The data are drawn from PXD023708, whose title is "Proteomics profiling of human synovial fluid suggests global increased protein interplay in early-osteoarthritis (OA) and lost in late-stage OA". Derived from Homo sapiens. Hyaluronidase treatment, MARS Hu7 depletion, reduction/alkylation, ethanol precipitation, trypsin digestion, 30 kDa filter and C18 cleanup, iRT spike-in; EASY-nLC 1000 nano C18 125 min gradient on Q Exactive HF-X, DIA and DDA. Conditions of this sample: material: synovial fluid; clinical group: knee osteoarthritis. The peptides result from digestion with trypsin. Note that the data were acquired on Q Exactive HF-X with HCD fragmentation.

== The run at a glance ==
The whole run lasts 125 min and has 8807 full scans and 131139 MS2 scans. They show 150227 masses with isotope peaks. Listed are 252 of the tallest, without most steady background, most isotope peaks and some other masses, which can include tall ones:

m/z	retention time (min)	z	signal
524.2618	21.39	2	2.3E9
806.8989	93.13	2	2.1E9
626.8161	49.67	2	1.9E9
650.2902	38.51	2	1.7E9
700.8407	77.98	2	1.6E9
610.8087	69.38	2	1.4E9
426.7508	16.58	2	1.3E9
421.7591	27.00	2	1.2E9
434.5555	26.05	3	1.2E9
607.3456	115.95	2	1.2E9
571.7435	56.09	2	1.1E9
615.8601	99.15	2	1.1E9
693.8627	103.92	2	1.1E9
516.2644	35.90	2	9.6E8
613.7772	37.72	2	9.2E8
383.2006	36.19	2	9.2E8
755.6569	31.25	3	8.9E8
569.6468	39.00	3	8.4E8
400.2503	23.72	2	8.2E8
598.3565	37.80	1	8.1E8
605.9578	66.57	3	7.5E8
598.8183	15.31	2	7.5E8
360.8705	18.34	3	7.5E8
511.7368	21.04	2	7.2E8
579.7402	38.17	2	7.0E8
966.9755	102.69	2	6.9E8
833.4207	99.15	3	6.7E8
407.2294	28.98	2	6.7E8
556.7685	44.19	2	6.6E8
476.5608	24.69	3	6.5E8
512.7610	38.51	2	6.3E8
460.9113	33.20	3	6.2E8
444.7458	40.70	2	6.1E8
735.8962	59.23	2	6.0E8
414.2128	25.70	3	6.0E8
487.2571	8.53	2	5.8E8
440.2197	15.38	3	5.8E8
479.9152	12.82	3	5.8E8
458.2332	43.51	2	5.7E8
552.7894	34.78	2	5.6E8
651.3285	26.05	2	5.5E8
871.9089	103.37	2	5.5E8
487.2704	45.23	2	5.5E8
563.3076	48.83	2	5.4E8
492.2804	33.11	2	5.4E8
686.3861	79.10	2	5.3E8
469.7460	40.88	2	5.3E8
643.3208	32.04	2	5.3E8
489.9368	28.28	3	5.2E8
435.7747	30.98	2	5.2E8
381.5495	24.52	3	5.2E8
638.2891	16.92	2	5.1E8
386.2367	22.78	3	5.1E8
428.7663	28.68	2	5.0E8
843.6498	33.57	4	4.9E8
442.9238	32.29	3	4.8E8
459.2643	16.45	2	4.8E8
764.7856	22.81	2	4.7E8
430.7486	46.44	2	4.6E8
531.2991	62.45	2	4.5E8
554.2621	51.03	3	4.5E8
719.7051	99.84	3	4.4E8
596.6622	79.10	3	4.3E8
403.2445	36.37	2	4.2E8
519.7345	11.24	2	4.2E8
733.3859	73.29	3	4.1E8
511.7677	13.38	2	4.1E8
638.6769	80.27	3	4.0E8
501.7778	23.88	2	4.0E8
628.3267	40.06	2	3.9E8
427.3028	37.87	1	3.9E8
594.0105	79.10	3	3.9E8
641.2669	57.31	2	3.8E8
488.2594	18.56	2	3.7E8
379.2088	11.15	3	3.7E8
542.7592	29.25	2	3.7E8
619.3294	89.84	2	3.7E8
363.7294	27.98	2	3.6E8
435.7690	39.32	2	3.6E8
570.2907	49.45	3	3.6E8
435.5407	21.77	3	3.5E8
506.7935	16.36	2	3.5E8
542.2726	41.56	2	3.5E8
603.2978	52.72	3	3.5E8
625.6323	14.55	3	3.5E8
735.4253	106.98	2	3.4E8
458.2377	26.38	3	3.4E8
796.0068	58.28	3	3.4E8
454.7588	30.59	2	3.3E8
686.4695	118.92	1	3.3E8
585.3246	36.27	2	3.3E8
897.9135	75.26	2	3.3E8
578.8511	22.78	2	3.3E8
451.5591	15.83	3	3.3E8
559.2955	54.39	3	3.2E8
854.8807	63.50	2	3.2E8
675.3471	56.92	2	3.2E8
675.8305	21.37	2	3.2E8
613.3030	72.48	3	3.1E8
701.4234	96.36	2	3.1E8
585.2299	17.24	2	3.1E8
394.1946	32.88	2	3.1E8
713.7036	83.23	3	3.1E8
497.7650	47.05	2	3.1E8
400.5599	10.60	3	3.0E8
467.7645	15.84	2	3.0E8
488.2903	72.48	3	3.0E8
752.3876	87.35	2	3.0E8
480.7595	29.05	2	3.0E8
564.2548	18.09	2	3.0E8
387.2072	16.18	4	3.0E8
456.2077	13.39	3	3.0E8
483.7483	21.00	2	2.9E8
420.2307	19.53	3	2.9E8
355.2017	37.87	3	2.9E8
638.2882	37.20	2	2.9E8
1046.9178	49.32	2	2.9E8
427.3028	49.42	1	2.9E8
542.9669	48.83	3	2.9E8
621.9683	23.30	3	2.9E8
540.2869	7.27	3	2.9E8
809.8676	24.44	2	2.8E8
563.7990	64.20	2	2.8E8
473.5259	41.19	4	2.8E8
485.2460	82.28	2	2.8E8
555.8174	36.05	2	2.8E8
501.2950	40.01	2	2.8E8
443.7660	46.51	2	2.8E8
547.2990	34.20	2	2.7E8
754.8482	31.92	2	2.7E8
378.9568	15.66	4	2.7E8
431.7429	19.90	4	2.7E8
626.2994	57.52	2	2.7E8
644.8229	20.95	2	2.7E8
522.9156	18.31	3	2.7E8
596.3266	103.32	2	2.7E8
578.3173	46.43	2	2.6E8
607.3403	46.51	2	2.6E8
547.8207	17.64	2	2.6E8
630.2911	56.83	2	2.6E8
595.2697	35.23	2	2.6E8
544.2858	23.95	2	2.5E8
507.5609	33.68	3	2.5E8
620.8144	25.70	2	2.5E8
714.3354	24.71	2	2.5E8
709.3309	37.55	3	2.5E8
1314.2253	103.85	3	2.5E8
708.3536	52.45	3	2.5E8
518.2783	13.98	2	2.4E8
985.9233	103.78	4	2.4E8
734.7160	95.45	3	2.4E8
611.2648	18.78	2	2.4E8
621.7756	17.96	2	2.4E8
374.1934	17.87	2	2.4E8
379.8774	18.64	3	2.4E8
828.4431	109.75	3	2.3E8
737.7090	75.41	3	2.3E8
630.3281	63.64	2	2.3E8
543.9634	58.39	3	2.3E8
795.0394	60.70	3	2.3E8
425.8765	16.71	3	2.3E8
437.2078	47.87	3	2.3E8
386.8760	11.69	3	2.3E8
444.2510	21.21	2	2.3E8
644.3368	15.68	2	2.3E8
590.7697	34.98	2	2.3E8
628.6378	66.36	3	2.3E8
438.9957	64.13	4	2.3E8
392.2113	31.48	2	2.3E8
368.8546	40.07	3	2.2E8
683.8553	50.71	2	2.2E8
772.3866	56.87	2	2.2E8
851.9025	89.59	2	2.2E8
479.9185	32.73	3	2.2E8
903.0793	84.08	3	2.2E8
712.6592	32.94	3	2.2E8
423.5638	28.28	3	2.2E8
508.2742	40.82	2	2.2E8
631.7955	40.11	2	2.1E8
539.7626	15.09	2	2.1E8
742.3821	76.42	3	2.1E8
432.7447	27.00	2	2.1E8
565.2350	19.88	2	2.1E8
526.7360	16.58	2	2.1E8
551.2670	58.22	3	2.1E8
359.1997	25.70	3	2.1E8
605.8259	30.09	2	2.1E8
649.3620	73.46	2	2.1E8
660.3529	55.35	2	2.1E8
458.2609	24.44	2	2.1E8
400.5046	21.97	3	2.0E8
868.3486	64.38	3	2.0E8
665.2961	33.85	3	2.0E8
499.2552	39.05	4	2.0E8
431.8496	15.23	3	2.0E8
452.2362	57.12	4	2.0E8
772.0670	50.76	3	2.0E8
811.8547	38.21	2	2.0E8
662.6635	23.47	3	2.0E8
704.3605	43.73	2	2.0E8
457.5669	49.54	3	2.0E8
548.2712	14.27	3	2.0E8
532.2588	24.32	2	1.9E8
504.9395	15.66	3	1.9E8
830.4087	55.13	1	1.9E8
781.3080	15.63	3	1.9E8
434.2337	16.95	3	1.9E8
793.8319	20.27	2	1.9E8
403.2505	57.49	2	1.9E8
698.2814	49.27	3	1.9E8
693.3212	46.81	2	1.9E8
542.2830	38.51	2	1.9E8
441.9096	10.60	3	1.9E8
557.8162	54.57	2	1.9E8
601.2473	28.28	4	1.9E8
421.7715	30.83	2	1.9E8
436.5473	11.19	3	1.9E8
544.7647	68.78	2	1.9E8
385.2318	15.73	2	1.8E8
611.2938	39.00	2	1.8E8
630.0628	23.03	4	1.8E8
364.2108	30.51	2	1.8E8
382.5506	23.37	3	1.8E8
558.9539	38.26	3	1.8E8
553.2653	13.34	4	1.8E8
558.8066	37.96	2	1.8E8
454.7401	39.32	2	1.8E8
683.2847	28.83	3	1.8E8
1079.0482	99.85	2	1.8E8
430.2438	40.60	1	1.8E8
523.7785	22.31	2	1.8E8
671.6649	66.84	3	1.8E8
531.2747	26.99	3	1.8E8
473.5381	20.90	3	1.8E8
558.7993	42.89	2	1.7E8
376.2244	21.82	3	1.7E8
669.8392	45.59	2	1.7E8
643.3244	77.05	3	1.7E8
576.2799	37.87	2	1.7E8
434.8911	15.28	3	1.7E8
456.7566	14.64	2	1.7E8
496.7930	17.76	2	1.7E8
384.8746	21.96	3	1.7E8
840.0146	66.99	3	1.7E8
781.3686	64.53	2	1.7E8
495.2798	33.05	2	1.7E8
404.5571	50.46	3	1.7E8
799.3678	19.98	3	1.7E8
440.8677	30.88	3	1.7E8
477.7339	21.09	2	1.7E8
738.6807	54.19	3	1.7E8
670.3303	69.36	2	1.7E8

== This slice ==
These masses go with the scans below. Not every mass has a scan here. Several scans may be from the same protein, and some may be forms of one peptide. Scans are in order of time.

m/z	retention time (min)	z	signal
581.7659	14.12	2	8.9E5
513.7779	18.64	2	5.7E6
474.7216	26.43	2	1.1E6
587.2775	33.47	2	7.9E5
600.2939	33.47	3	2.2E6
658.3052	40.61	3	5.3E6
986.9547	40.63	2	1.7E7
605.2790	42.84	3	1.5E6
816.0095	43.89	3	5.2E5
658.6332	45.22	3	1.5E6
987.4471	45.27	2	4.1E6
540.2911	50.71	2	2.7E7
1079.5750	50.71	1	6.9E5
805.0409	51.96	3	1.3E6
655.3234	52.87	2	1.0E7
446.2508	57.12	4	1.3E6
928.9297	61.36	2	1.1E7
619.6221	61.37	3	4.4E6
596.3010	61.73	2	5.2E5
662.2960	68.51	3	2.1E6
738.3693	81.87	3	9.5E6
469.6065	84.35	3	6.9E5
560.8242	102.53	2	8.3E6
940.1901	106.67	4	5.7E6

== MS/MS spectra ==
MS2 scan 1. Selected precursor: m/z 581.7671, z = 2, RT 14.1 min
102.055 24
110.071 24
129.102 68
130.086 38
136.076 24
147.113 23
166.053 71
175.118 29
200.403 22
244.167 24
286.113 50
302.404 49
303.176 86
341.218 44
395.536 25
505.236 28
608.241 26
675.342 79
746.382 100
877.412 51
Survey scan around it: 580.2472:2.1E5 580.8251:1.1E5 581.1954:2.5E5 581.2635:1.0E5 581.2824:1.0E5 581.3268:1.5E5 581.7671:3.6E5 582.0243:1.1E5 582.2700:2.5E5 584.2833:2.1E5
Proposed peptides:
* NGNMAGISDQR - 99%
Source protein: Heparin cofactor 2 (SERPIND1, P05546)
Peaks accounted for: 746.382 = y7; 303.176 = y2; 675.342 = y6; 877.412 = y8; 286.113 = b3; 175.118 = y1; 505.236 = y4

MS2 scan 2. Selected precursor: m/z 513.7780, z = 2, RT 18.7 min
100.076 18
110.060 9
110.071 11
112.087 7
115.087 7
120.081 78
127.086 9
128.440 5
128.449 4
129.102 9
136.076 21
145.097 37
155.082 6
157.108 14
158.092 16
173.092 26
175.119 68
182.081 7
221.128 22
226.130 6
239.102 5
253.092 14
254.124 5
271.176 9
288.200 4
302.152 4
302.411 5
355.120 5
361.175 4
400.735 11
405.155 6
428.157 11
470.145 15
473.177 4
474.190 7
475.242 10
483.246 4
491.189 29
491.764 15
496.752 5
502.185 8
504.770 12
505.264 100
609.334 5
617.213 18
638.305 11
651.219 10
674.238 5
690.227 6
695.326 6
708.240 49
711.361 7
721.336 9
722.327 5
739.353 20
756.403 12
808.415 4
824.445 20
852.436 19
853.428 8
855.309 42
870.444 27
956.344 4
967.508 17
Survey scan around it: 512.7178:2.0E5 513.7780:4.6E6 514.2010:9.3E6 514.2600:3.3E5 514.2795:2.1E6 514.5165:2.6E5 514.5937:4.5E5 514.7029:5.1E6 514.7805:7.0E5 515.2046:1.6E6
Proposed peptides:
* RNFGYTLR - 99%
Source protein: Heparin cofactor 2 (SERPIND1, P05546)
Peaks accounted for: 505.264 = p-NH3++; 120.081 = F immonium; 175.119 = y1; 870.444 = y7; 136.076 = Y immonium; 824.445 = a7; 739.353 = b6; 852.436 = b7; 158.092 = y1-NH3; 157.108 = y1-H2O; 504.770 = p-H2O++; 756.403 = y6; 638.305 = b5; 475.242 = b4; 271.176 = y2-NH3; 721.336 = b6-H2O; 853.428 = y7-NH3; 112.087 = R-NH3 immonium; 711.361 = a6; 609.334 = y5; 722.327 = b6-NH3; 254.124 = b2-NH3; 288.200 = y2; 361.175 = b6-H2O++

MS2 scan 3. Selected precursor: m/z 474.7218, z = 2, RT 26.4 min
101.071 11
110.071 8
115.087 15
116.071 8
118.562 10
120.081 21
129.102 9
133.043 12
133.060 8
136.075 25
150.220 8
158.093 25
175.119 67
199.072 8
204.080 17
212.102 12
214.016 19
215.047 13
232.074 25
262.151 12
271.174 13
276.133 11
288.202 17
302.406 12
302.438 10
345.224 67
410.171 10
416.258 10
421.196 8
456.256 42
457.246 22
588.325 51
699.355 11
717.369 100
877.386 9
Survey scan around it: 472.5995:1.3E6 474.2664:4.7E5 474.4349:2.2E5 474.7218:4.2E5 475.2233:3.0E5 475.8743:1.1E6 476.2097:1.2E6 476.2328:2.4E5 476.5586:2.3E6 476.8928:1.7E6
Proposed peptides:
* AC[Carbamidomethyl]ENWLR - 99%
Source protein: Complement C1r subcomponent (C1R, P00736)
Peaks accounted for: 717.369 = y5; 175.119 = y1; 588.325 = y4; 158.093 = y1-NH3; 232.074 = b2; 204.080 = a2; 288.202 = y2; 271.174 = y2-NH3; 133.043 = C(cam) immonium; 699.355 = y5-H2O

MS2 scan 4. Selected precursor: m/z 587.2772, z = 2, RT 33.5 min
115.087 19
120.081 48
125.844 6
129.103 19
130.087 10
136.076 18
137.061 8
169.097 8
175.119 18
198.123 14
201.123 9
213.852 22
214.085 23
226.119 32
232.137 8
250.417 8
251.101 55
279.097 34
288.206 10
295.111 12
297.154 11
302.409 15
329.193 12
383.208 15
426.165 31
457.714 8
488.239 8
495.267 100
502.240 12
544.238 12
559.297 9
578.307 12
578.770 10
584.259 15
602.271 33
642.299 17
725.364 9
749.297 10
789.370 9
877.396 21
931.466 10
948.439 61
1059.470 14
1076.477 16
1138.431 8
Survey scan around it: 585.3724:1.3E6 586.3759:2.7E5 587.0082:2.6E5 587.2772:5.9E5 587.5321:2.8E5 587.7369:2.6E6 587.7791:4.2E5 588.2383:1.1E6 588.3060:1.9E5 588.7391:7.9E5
Proposed peptides:
* PQAC[Carbamidomethyl]ENWLR - 99%
Source protein: Complement C1r subcomponent (C1R, P00736)
Peaks accounted for: 948.439 = y7; 226.119 = b2; 877.396 = y6; 175.119 = y1; 1076.477 = y8; 1059.470 = y8-NH3; 198.123 = a2; 297.154 = b3; 578.770 = p-NH3++; 288.206 = y2

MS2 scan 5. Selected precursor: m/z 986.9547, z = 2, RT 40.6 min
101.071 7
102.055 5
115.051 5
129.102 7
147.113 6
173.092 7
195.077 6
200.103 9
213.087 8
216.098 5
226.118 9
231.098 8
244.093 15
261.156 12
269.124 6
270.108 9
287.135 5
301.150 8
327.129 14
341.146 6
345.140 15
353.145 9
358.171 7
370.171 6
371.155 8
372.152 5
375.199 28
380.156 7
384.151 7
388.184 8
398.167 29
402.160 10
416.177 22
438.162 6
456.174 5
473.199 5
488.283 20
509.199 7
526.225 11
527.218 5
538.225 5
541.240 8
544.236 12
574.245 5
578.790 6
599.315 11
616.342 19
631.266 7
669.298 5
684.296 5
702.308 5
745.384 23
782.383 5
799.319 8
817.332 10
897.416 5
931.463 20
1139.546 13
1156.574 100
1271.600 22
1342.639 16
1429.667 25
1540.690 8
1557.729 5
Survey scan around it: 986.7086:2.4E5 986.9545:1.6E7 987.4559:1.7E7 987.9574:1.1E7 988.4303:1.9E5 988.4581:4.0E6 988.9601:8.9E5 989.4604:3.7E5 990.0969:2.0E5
Proposed peptides:
* GGETAQSADPQWEQLNNK - 99%
Source protein: Heparin cofactor 2 (SERPIND1, P05546)
Peaks accounted for: 1156.574 = y9; 398.167 = b5-H2O; 375.199 = y3; 1429.667 = y12; 745.384 = y6; 1271.600 = y10; 416.177 = b5; 488.283 = y4; 931.463 = y7; 616.342 = y5; 1342.639 = y11; 345.140 = b4; 244.093 = b3; 327.129 = b4-H2O; 1139.546 = y9-NH3; 261.156 = y2; 544.236 = b6; 599.315 = y5-NH3; 526.225 = b6-H2O; 402.160 = int QSAD; 817.332 = b9; 200.103 = int AQ; 226.118 = int PQ; 1540.690 = y13-NH3; 301.150 = int TAQ; 371.155 = int SADP; 388.184 = a5; 213.087 = int DP; 231.098 = int ET; 541.240 = int PQWE; 799.319 = b9-H2O; 358.171 = y3-NH3; 631.266 = b7; 173.092 = int TA; 129.102 = y1-H2O; 101.071 = Q immonium; 269.124 = int AQS-H2O; 578.790 = y9++; 341.146 = int DPQ; 147.113 = y1; 684.296 = b8-H2O; 287.135 = int AQS; 669.298 = int PQWEQ; 782.383 = int PQWEQL; 702.308 = b8; 115.051 = b2; 216.098 = a3; 102.055 = E immonium; 1557.729 = y13

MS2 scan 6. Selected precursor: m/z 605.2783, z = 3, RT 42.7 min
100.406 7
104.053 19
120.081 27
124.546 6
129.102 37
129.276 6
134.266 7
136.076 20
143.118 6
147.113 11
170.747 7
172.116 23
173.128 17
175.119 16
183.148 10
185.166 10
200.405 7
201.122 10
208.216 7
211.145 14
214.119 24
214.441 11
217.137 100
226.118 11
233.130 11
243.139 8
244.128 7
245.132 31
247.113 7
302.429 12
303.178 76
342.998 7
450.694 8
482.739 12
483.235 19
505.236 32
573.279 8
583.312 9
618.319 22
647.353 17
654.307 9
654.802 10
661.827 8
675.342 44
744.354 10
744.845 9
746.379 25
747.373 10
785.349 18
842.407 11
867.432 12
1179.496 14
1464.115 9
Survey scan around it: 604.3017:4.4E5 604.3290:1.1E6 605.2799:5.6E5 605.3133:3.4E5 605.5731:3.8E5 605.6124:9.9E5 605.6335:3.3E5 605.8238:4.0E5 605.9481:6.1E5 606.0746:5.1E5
Relative to scan 1, this peptide measures about 651.29 Da heavier. The peaks in common include scan 1's y1, y2, y4, y6 and y7.
Proposed peptides:
* MLFDKN[Deamidated]GNM[Oxidation]AGISDQR - 85%
* MLFDKNGN[Deamidated]M[Oxidation]AGISDQR - 15%
Source protein: Heparin cofactor 2 (SERPIND1, P05546)
Peaks accounted for under the best match: 217.137 = a2; 303.178 = y2; 675.342 = y6; 505.236 = y4; 245.132 = b2; 120.081 = F immonium; 746.379 = y7; 618.319 = y5; 104.053 = M immonium; 785.349 = y14++; 173.128 = int IS-CO; 175.119 = y1; 1179.496 = y11; 201.122 = int IS; 654.307 = y12++; 244.128 = int DK

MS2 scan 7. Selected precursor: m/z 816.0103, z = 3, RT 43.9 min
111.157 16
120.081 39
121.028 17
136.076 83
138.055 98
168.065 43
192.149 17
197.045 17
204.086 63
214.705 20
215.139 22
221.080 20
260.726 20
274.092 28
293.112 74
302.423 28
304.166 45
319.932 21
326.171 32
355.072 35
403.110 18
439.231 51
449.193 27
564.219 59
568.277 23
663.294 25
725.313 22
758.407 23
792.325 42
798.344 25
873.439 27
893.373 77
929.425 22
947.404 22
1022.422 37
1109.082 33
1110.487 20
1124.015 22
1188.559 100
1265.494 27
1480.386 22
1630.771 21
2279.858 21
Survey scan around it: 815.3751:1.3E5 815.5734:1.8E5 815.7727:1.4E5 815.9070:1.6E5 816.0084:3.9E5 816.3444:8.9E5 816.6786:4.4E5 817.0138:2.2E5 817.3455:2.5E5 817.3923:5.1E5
Proposed peptides:
* KC[Carbamidomethyl]ALEDETYADGAETEVDC[Carbamidomethyl]NR - 90%
Source protein: Follistatin-related protein 1 (FSTL1, Q12841)
Peaks accounted for: 136.076 = Y immonium; 893.373 = y7; 564.219 = y4; 792.325 = y6; 1022.422 = y8; 1265.494 = y11; 449.193 = y3; 663.294 = y5; 947.404 = b8; 1110.487 = b9

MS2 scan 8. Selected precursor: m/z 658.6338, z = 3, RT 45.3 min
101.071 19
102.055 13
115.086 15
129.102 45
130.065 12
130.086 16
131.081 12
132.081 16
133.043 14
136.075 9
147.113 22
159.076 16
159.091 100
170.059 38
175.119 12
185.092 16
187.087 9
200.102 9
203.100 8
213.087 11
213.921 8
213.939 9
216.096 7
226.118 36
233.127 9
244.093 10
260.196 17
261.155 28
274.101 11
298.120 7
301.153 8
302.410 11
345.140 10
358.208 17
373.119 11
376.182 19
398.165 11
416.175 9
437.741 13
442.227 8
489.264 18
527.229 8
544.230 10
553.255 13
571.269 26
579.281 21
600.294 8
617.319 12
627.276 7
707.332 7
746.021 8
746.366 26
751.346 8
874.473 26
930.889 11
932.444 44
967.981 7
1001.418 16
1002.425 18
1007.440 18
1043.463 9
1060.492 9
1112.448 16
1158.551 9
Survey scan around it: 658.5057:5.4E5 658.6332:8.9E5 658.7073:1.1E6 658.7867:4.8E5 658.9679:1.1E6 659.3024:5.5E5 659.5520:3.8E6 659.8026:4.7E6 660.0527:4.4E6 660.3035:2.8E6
Relative to scan 5, this peptide measures about 0.98 Da heavier. Shared peaks include that scan's b3, b4, b5, b6, y1 and y2. Moved by the same mass: scan 5's y3 to 376.182, y4 to 489.264, y5 to 617.319, y6 to 746.366, y7 to 932.444.
Proposed peptides:
* GGETAQSADPQWEQLN[Deamidated]NK - 95%
Source protein: Heparin cofactor 2 (SERPIND1, P05546)
Peaks accounted for: 159.091 = W immonium; 129.102 = y1-H2O; 932.444 = y7; 261.155 = y2; 746.366 = y6; 147.113 = y1; 579.281 = y9++; 101.071 = Q immonium; 376.182 = y3; 489.264 = y4; 130.086 = y1-NH3; 102.055 = E immonium; 617.319 = y5; 131.081 = y2++; 274.101 = int SAD; 398.165 = b5-H2O; 244.093 = b3; 345.140 = b4; 544.230 = b6; 416.175 = b5; 1060.492 = y8; 600.294 = y5-NH3; 216.096 = a3

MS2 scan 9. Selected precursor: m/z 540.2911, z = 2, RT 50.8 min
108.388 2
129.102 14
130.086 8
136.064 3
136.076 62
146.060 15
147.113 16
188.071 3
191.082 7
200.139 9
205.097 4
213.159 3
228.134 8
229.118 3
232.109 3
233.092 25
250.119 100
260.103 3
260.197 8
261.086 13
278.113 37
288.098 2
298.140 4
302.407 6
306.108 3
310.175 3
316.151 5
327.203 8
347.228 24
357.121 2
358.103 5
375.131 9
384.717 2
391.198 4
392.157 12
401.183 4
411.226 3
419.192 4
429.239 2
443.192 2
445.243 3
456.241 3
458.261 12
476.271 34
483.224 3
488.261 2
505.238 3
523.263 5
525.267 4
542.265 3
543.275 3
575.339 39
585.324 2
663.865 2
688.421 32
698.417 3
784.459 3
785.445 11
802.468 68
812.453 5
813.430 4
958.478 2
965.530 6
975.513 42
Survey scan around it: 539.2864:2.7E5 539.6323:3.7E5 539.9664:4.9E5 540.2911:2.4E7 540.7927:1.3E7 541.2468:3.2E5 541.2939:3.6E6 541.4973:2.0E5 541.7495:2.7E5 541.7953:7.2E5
Proposed peptides:
* NYNLVESLK - 99%
Source protein: Heparin cofactor 2 (SERPIND1, P05546)
Peaks accounted for: 250.119 = a2; 802.468 = y7; 136.076 = Y immonium; 575.339 = y5; 278.113 = b2; 476.271 = y4; 688.421 = y6; 347.228 = y3; 147.113 = y1; 129.102 = y1-H2O; 261.086 = b2-NH3; 458.261 = y4-H2O; 392.157 = b3; 785.445 = y7-NH3; 200.139 = int NL-CO; 375.131 = b3-NH3; 228.134 = int NL; 327.203 = int NLV; 130.086 = y1-NH3; 260.197 = y2; 965.530 = y8; 316.151 = int VES; 391.198 = int YNL; 298.140 = int VES-H2O; 505.238 = b4; 456.241 = int NLVE; 229.118 = int VE; 260.103 = b2-H2O; 213.159 = int LV; 784.459 = y7-H2O

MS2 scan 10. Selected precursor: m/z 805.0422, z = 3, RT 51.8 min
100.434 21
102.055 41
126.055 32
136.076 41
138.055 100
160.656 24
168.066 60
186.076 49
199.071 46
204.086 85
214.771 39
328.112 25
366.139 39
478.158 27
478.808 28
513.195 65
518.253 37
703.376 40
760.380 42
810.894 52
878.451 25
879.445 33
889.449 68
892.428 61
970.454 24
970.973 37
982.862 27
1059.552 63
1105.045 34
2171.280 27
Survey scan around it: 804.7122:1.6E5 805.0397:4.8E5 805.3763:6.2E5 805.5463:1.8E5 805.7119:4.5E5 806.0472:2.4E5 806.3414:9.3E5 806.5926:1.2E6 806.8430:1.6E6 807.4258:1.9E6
Proposed peptides:
* ESEQGVYTC[Carbamidomethyl]TAQGIWK[Carbamidomethyl]NEQK - 40%
Source protein: Complement C1r subcomponent (C1R, P00736), if the peptide is right
Peaks accounted for: 889.449 = y6; 513.195 = b5-H2O; 1059.552 = y8; 892.428 = y14++; 810.894 = y13++; 199.071 = b2-H2O; 760.380 = y12++; 136.076 = Y immonium; 102.055 = a1; 703.376 = y5; 518.253 = y4; 328.112 = b3-H2O; 970.454 = y16++

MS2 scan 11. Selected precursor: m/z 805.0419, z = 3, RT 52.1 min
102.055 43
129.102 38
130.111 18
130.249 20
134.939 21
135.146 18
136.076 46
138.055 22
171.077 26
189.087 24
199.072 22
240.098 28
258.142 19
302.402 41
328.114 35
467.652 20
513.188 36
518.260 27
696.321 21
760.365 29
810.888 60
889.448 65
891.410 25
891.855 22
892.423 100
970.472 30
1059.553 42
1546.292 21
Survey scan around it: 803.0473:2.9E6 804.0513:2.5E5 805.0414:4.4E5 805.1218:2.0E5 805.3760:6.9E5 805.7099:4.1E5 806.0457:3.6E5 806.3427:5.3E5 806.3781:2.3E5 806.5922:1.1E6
Proposed peptides:
* ESEQGVYTC[Carbamidomethyl]TAQGIWK[Carbamidomethyl]NEQK - 40%
Source protein: Complement C1r subcomponent (C1R, P00736), if the peptide is right
Peaks accounted for: 892.423 = y14++; 889.448 = y6; 810.888 = y13++; 136.076 = Y immonium; 102.055 = a1; 1059.553 = y8; 129.102 = y1-H2O; 513.188 = b5-H2O; 328.114 = b3-H2O; 970.472 = y16++; 760.365 = y12++; 518.260 = y4; 189.087 = a2; 199.072 = b2-H2O; 258.142 = y2-NH3

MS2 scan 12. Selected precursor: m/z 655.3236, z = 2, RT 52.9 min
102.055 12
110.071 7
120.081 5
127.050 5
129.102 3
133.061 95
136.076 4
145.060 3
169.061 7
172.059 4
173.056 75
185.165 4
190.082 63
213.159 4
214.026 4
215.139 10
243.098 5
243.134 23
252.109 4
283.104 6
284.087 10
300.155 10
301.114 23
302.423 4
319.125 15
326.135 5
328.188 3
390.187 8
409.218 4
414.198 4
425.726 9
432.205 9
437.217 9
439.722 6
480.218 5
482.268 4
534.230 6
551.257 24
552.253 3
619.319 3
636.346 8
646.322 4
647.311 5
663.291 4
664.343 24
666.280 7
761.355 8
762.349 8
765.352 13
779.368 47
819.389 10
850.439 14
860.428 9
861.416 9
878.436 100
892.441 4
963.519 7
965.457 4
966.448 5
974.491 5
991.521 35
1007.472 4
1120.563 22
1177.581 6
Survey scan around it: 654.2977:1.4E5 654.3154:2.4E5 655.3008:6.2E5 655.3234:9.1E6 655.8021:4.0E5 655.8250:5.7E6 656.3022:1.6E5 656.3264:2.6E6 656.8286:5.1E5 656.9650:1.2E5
Proposed peptides:
* LGEHNIDVLEGN - 98%
Source protein: Trypsin (P00761, Sus scrofa), a common contaminant
Peaks accounted for: 878.436 = b8; 133.061 = y1; 173.056 = y2-NH3; 190.082 = y2; 779.368 = b7; 991.521 = b9; 551.257 = b5; 664.343 = b6; 301.114 = y3-H2O; 243.134 = int LE; 1120.563 = b10; 319.125 = y3; 850.439 = a8; 102.055 = E immonium; 215.139 = int LE-CO; 300.155 = b3; 860.428 = b8-H2O; 437.217 = b4; 432.205 = y4; 861.416 = b8-NH3; 390.187 = b7++; 636.346 = a6; 761.355 = b7-H2O; 963.519 = a9; 110.071 = H immonium; 439.722 = b8++; 1177.581 = b11; 534.230 = b5-NH3; 974.491 = b9-NH3; 647.311 = b6-NH3; 480.218 = int HNID; 409.218 = a4; 646.322 = p-H2O++; 213.159 = int VL; 414.198 = y4-H2O; 185.165 = int VL-CO; 252.109 = int HN; 328.188 = int IDV

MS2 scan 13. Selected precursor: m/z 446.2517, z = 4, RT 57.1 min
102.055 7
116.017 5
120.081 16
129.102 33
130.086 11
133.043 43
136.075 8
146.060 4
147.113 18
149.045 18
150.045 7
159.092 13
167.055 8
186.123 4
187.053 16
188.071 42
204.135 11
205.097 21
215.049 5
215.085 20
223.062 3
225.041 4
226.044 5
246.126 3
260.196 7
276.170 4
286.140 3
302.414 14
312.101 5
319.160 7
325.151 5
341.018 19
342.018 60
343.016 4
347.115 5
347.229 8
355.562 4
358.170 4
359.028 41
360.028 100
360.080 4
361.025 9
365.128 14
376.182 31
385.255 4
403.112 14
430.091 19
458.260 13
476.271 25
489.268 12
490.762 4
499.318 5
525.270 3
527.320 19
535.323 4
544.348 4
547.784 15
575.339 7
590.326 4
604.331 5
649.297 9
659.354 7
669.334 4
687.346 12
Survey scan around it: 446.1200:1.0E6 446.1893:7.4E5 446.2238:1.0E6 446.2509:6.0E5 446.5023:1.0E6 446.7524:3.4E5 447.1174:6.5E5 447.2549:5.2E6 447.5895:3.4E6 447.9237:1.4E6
Against scan 9, this peptide measures about 702.41 Da heavier. Shared peaks include that scan's y1, y2, y3, y4 and y5.
Proposed peptides:
* FKLEK[Carbamidomethyl]NYNLVESLK - 50%
* [Carbamidomethyl]-FKLEKNYNLVESLK - 10%
* FK[Carbamidomethyl]LEKNYNLVESLK - 5%
Source protein: Heparin cofactor 2 (SERPIND1, P05546), if the peptide is right
Peaks accounted for under the best match: 129.102 = y1-H2O; 476.271 = y4; 147.113 = y1; 120.081 = F immonium; 547.784 = b8++; 458.260 = y4-H2O; 130.086 = y1-NH3; 347.229 = y3; 136.075 = Y immonium; 575.339 = y5; 102.055 = E immonium; 260.196 = y2; 604.331 = b9++; 490.762 = b7++; 186.123 = b3-H2O++; 276.170 = b2

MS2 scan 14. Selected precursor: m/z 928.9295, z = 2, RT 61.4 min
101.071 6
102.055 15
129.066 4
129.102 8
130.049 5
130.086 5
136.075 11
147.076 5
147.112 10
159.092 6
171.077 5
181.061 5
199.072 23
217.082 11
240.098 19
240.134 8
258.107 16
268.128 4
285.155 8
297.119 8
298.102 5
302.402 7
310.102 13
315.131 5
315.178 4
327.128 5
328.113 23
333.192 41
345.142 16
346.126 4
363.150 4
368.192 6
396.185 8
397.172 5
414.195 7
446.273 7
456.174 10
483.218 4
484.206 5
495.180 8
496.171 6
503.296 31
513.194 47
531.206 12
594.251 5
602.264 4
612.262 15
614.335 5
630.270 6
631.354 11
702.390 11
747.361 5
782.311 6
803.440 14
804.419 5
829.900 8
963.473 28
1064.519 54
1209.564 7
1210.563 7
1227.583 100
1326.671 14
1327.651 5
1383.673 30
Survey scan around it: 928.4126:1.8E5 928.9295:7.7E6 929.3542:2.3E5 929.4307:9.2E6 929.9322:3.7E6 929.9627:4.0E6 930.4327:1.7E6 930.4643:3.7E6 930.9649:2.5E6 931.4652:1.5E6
Proposed peptides:
* ESEQGVYTC[Carbamidomethyl]TAQGIWK - 99%
Source protein: Complement C1r subcomponent (C1R, P00736)
Peaks accounted for: 1227.583 = y10; 1064.519 = y9; 513.194 = b5-H2O; 333.192 = y2; 503.296 = y4; 1383.673 = y12; 963.473 = y8; 199.072 = b2-H2O; 328.113 = b3-H2O; 240.098 = int EQ-H2O; 345.142 = int SEQ; 258.107 = int EQ; 612.262 = b6-H2O; 102.055 = a1; 803.440 = y7; 531.206 = b5; 702.390 = y6; 136.075 = Y immonium; 217.082 = b2; 631.354 = y5; 147.112 = y1; 456.174 = b4-H2O; 285.155 = int QGV; 297.119 = int EQG-H2O; 129.102 = y1-H2O; 1210.563 = y10-NH3; 1209.564 = y10-H2O; 414.195 = int EQGV; 446.273 = y3; 630.270 = b6; 159.092 = W immonium; 101.071 = Q immonium; 327.128 = int SEQ-H2O; 614.335 = y5-NH3; 747.361 = y13-H2O++; 130.086 = y1-NH3; 315.131 = int EQG; 346.126 = b3

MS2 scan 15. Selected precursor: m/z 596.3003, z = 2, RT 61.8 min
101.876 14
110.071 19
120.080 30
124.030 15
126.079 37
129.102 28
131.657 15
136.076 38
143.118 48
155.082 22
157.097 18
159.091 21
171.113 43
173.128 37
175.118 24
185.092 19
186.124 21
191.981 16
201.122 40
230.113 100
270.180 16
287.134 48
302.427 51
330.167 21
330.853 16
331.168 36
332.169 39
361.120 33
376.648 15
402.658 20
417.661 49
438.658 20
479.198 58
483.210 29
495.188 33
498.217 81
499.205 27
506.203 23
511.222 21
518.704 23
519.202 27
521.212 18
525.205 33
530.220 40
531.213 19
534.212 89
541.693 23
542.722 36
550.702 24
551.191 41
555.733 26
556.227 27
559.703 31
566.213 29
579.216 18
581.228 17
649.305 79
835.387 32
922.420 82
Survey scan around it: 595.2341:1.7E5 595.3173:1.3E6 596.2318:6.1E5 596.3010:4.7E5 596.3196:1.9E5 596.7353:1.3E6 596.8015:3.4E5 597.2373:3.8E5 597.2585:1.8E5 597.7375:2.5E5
Proposed peptides:
* GIVSWGIGC[Carbamidomethyl]SR - 99%
Source protein: Complement C1r subcomponent (C1R, P00736)
Peaks accounted for: 922.420 = y8; 649.305 = y6; 479.198 = y4; 143.118 = a2; 171.113 = b2; 835.387 = y7; 175.118 = y1; 159.091 = W immonium; 270.180 = b3

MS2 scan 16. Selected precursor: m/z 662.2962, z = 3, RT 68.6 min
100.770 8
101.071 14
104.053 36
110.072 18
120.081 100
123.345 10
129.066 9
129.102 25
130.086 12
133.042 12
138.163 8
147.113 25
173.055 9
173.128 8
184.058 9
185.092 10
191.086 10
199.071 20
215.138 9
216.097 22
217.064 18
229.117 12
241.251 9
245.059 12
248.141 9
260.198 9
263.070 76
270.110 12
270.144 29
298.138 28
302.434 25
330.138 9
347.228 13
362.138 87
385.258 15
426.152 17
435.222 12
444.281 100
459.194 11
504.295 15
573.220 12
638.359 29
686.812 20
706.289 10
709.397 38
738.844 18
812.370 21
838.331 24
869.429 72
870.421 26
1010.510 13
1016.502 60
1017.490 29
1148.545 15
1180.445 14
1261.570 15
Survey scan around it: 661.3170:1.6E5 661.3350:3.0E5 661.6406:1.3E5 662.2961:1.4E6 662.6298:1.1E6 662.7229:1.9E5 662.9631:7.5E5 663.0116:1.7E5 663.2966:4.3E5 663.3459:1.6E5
Proposed peptides:
* M[Oxidation]DVFSQNMFC[Carbamidomethyl]AGHPSLK - 99%
Source protein: Complement C1r subcomponent (C1R, P00736)
Peaks accounted for: 444.281 = y4; 120.081 = F immonium; 362.138 = b3; 263.070 = b2; 869.429 = y8; 1016.502 = y9; 709.397 = y7; 104.053 = M immonium; 638.359 = y6; 298.138 = b3-CH4SO; 147.113 = y1; 129.102 = y1-H2O; 838.331 = b7; 216.097 = int SQ; 812.370 = y14++; 686.812 = y12-NH3++; 199.071 = b2-CH4SO; 738.844 = y13++; 110.072 = H immonium; 426.152 = int C[Carbamidomethyl]AGH; 1261.570 = y11; 101.071 = Q immonium; 347.228 = y3; 435.222 = y8++; 133.042 = C(cam) immonium; 245.059 = b2-H2O; 130.086 = y1-NH3; 185.092 = int PS; 706.289 = b6-H2O; 330.138 = int SQN; 260.198 = y2; 129.066 = int AG

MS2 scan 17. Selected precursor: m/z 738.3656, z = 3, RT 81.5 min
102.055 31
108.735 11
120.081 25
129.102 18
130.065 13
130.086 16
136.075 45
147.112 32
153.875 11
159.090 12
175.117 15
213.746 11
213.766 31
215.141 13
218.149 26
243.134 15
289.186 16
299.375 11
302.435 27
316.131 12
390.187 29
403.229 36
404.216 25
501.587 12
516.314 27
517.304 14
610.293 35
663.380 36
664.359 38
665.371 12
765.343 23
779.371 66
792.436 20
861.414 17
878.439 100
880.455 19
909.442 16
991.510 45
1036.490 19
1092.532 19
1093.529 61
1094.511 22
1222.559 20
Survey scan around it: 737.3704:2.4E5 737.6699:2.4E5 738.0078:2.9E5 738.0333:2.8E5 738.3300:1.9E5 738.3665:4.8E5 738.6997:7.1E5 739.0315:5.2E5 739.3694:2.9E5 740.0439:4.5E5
Compared with scan 12, this peptide measures about 903.44 Da heavier. Shared peaks include that scan's b7, b7++, b8 and b9. Shifted by that mass: that scan's y1 to 1036.490 (y9 here), y2 to 1093.529 (y10 here), y3 to 1222.559 (y11 here).
Proposed peptides:
* LGEHNIDVLEGN[Deamidated]EQ[Deamidated]FINAAK - 75%
* LGEHNIDVLEGN[Deamidated]EQFIN[Deamidated]AAK - 15%
Source protein: Trypsin (P00761, Sus scrofa), a common contaminant
Peaks accounted for under the best match: 878.439 = b8; 779.371 = b7; 1093.529 = y10; 991.510 = b9; 663.380 = y6; 403.229 = y4; 147.112 = y1; 102.055 = E immonium; 390.187 = b7++; 516.314 = y5; 218.149 = y2; 120.081 = F immonium; 1222.559 = y11; 792.436 = y7; 1036.490 = y9; 129.102 = y1-H2O; 861.414 = b8-NH3; 130.086 = y1-NH3; 289.186 = y3; 243.134 = int LE

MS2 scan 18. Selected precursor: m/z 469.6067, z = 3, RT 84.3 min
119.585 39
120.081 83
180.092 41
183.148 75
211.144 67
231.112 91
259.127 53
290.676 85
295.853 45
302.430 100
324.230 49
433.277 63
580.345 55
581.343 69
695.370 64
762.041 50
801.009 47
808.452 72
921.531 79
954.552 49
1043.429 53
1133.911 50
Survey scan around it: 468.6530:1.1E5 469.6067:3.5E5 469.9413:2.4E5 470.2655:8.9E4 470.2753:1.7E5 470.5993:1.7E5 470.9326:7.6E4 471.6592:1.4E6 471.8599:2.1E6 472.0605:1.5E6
Proposed peptides:
* QFPILLDFK[Carbamidomethyl]TK - 45%
* QFPILLDFKTK[Carbamidomethyl] - 30%
Source protein: Heparin cofactor 2 (SERPIND1, P05546), if the peptide is right
Peaks accounted for under the best match: 290.676 = y4++; 120.081 = F immonium; 921.531 = y7; 183.148 = int PI-CO; 808.452 = y6; 581.343 = b5-H2O; 211.144 = int PI; 695.370 = y5; 433.277 = y3; 580.345 = y4; 324.230 = int PIL

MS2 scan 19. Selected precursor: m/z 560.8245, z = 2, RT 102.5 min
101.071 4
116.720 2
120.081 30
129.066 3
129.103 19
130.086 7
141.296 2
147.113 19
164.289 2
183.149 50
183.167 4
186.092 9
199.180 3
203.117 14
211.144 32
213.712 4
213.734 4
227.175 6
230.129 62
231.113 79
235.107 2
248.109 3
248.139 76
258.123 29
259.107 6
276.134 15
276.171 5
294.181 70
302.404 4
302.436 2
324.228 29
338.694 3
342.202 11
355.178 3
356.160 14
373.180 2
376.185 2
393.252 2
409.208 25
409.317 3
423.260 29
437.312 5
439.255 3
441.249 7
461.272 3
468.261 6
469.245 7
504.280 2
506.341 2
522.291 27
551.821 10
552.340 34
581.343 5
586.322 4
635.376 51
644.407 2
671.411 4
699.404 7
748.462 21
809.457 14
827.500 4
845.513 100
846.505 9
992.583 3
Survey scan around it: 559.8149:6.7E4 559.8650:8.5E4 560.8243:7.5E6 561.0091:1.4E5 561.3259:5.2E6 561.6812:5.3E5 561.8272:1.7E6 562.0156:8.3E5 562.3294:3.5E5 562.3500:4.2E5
Proposed peptides:
* QFPILLDFK - 99%
Source protein: Heparin cofactor 2 (SERPIND1, P05546)
Peaks accounted for: 845.513 = y7; 248.139 = a2; 294.181 = y2; 635.376 = y5; 183.149 = int PI-CO; 552.340 = int PILLD; 211.144 = int PI; 120.081 = F immonium; 258.123 = b2-H2O; 324.228 = int PIL; 423.260 = y7++; 522.291 = y4; 409.208 = y3; 748.462 = y6; 147.113 = y1; 129.103 = y1-H2O; 276.134 = b2; 809.457 = b7-H2O; 356.160 = b3-NH3; 342.202 = int LLD; 551.821 = p-H2O++; 469.245 = b4-NH3; 699.404 = int PILLDF; 130.086 = y1-NH3; 468.261 = b4-H2O; 227.175 = int IL; 259.107 = b2-NH3; 276.171 = y2-H2O; 437.312 = int PILL; 581.343 = b5-H2O; 101.071 = a1; 827.500 = y7-H2O; 992.583 = y8; 355.178 = b3-H2O; 199.180 = int IL-CO; 504.280 = y4-H2O; 376.185 = int LDF

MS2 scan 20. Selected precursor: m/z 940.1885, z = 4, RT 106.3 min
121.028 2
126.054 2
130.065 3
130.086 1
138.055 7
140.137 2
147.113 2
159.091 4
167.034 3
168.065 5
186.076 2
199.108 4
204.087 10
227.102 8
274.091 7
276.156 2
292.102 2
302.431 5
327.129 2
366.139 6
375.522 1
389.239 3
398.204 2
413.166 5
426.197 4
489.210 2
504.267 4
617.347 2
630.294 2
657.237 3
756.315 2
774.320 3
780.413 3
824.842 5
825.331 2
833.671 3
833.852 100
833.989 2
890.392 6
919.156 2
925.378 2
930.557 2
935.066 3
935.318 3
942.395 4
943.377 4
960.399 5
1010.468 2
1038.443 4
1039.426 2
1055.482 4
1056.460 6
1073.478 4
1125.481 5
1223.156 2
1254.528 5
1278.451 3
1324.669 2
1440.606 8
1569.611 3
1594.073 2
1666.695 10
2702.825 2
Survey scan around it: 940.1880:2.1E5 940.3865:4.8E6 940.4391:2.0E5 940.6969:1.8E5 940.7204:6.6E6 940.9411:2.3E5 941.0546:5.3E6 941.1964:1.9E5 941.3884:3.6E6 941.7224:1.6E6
Proposed peptides:
* PLLPADFHKENTVTNDWIPEGEEDDDYLDLEK - 90%
Source protein: Heparin cofactor 2 (SERPIND1, P05546)
Peaks accounted for: 833.852 = y14++; 1666.695 = y14; 227.102 = int PE; 1440.606 = y12; 890.392 = y15++; 1254.528 = y10; 824.842 = y14-H2O++; 413.166 = int PEGE; 504.267 = y4; 159.091 = W immonium; 199.108 = int PE-CO; 780.413 = y6; 389.239 = y3; 657.237 = int PEGEED; 276.156 = y2; 1010.468 = y8; 617.347 = y5; 825.331 = y14-NH3++; 147.113 = y1; 130.086 = y1-NH3

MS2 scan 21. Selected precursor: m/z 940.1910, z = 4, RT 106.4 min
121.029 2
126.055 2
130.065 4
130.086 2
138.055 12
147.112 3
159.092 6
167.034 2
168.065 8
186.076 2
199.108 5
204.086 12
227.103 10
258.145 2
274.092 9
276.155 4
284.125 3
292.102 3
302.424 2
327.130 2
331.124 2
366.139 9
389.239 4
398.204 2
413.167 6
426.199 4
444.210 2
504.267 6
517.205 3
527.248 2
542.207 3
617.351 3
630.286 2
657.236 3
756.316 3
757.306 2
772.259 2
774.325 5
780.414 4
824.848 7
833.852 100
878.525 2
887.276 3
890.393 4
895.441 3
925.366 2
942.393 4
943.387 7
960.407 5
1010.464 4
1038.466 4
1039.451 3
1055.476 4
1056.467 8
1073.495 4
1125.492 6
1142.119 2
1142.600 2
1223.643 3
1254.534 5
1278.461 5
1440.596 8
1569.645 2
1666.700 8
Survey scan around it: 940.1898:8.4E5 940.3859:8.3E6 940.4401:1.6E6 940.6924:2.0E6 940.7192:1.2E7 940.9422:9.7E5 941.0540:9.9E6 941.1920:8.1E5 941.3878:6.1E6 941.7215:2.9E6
Same precursor as scan 20 and at about the same time. Shared peaks include that scan's y5, y6, y8, y10, y12, y14, y14++ and y15++.
Proposed peptides:
* PLLPADFHKENTVTNDWIPEGEEDDDYLDLEK - 90%
Source protein: Heparin cofactor 2 (SERPIND1, P05546)
Peaks accounted for: 833.852 = y14++; 227.103 = int PE; 1666.700 = y14; 1440.596 = y12; 824.848 = y14-H2O++; 504.267 = y4; 159.092 = W immonium; 413.167 = int PEGE; 1125.492 = y9; 1254.534 = y10; 199.108 = int PE-CO; 1010.464 = y8; 389.239 = y3; 780.414 = y6; 890.393 = y15++; 276.155 = y2; 542.207 = int PEGEE; 517.205 = int TNDW; 147.112 = y1; 657.236 = int PEGEED; 895.441 = y7; 617.351 = y5; 284.125 = int PAD; 258.145 = y2-H2O; 130.086 = y1-NH3; 331.124 = int TND; 1569.645 = y13; 444.210 = int ENTV

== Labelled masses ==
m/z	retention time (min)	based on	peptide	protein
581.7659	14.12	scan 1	NGNMAGISDQR	SERPIND1
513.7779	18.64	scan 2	RNFGYTLR	SERPIND1
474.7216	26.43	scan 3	AC[Carbamidomethyl]ENWLR	C1R
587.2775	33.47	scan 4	PQAC[Carbamidomethyl]ENWLR	C1R
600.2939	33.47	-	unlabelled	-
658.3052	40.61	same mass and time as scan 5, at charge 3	GGETAQSADPQWEQLNNK	SERPIND1
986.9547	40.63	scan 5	GGETAQSADPQWEQLNNK	SERPIND1
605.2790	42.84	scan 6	MLFDKN[Deamidated]GNM[Oxidation]AGISDQR (site uncertain)	SERPIND1
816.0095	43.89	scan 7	KC[Carbamidomethyl]ALEDETYADGAETEVDC[Carbamidomethyl]NR	FSTL1
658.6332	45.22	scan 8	GGETAQSADPQWEQLN[Deamidated]NK	SERPIND1
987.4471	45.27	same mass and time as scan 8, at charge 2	GGETAQSADPQWEQLN[Deamidated]NK	SERPIND1
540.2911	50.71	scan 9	NYNLVESLK	SERPIND1
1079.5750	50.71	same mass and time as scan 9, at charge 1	NYNLVESLK	SERPIND1
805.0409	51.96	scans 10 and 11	ESEQGVYTC[Carbamidomethyl]TAQGIWK[Carbamidomethyl]NEQK (only a guess)	C1R, if the peptide is right
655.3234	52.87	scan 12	LGEHNIDVLEGN	Trypsin (P00761) of Sus scrofa, a contaminant
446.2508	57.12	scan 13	FKLEK[Carbamidomethyl]NYNLVESLK (uncertain)	SERPIND1, if the peptide is right
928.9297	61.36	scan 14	ESEQGVYTC[Carbamidomethyl]TAQGIWK	C1R
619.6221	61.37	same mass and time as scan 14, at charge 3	ESEQGVYTC[Carbamidomethyl]TAQGIWK	C1R
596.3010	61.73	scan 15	GIVSWGIGC[Carbamidomethyl]SR	C1R
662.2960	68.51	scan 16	M[Oxidation]DVFSQNMFC[Carbamidomethyl]AGHPSLK	C1R
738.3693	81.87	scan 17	LGEHNIDVLEGN[Deamidated]EQ[Deamidated]FINAAK (site uncertain)	Trypsin (P00761) of Sus scrofa, a contaminant
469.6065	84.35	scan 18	QFPILLDFK[Carbamidomethyl]TK (only a guess)	SERPIND1, if the peptide is right
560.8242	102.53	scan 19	QFPILLDFK	SERPIND1
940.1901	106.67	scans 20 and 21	PLLPADFHKENTVTNDWIPEGEEDDDYLDLEK	SERPIND1

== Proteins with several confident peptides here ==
- Scans 1, 2, 5, 6, 8, 9, 19, 20 and 21: 7 peptides of Heparin cofactor 2 (SERPIND1, P05546). These scans cover residues 31-48, 53-84, 212-219, 229-237, 402-410 and 416-431 of its 499 residues. Scans 13 and 18 may belong here too.
- Scans 3, 4, 14, 15 and 16: 5 peptides of Complement C1r subcomponent (C1R, P00736). These scans cover residues 421-436, 617-625, 630-646 and 672-682 of its 705 residues. Scans 10 and 11 may belong here too.
- Scans 12 and 17: 2 peptides of Trypsin (P00761, Sus scrofa), a common contaminant. These scans cover residues 58-77 of its 231 residues.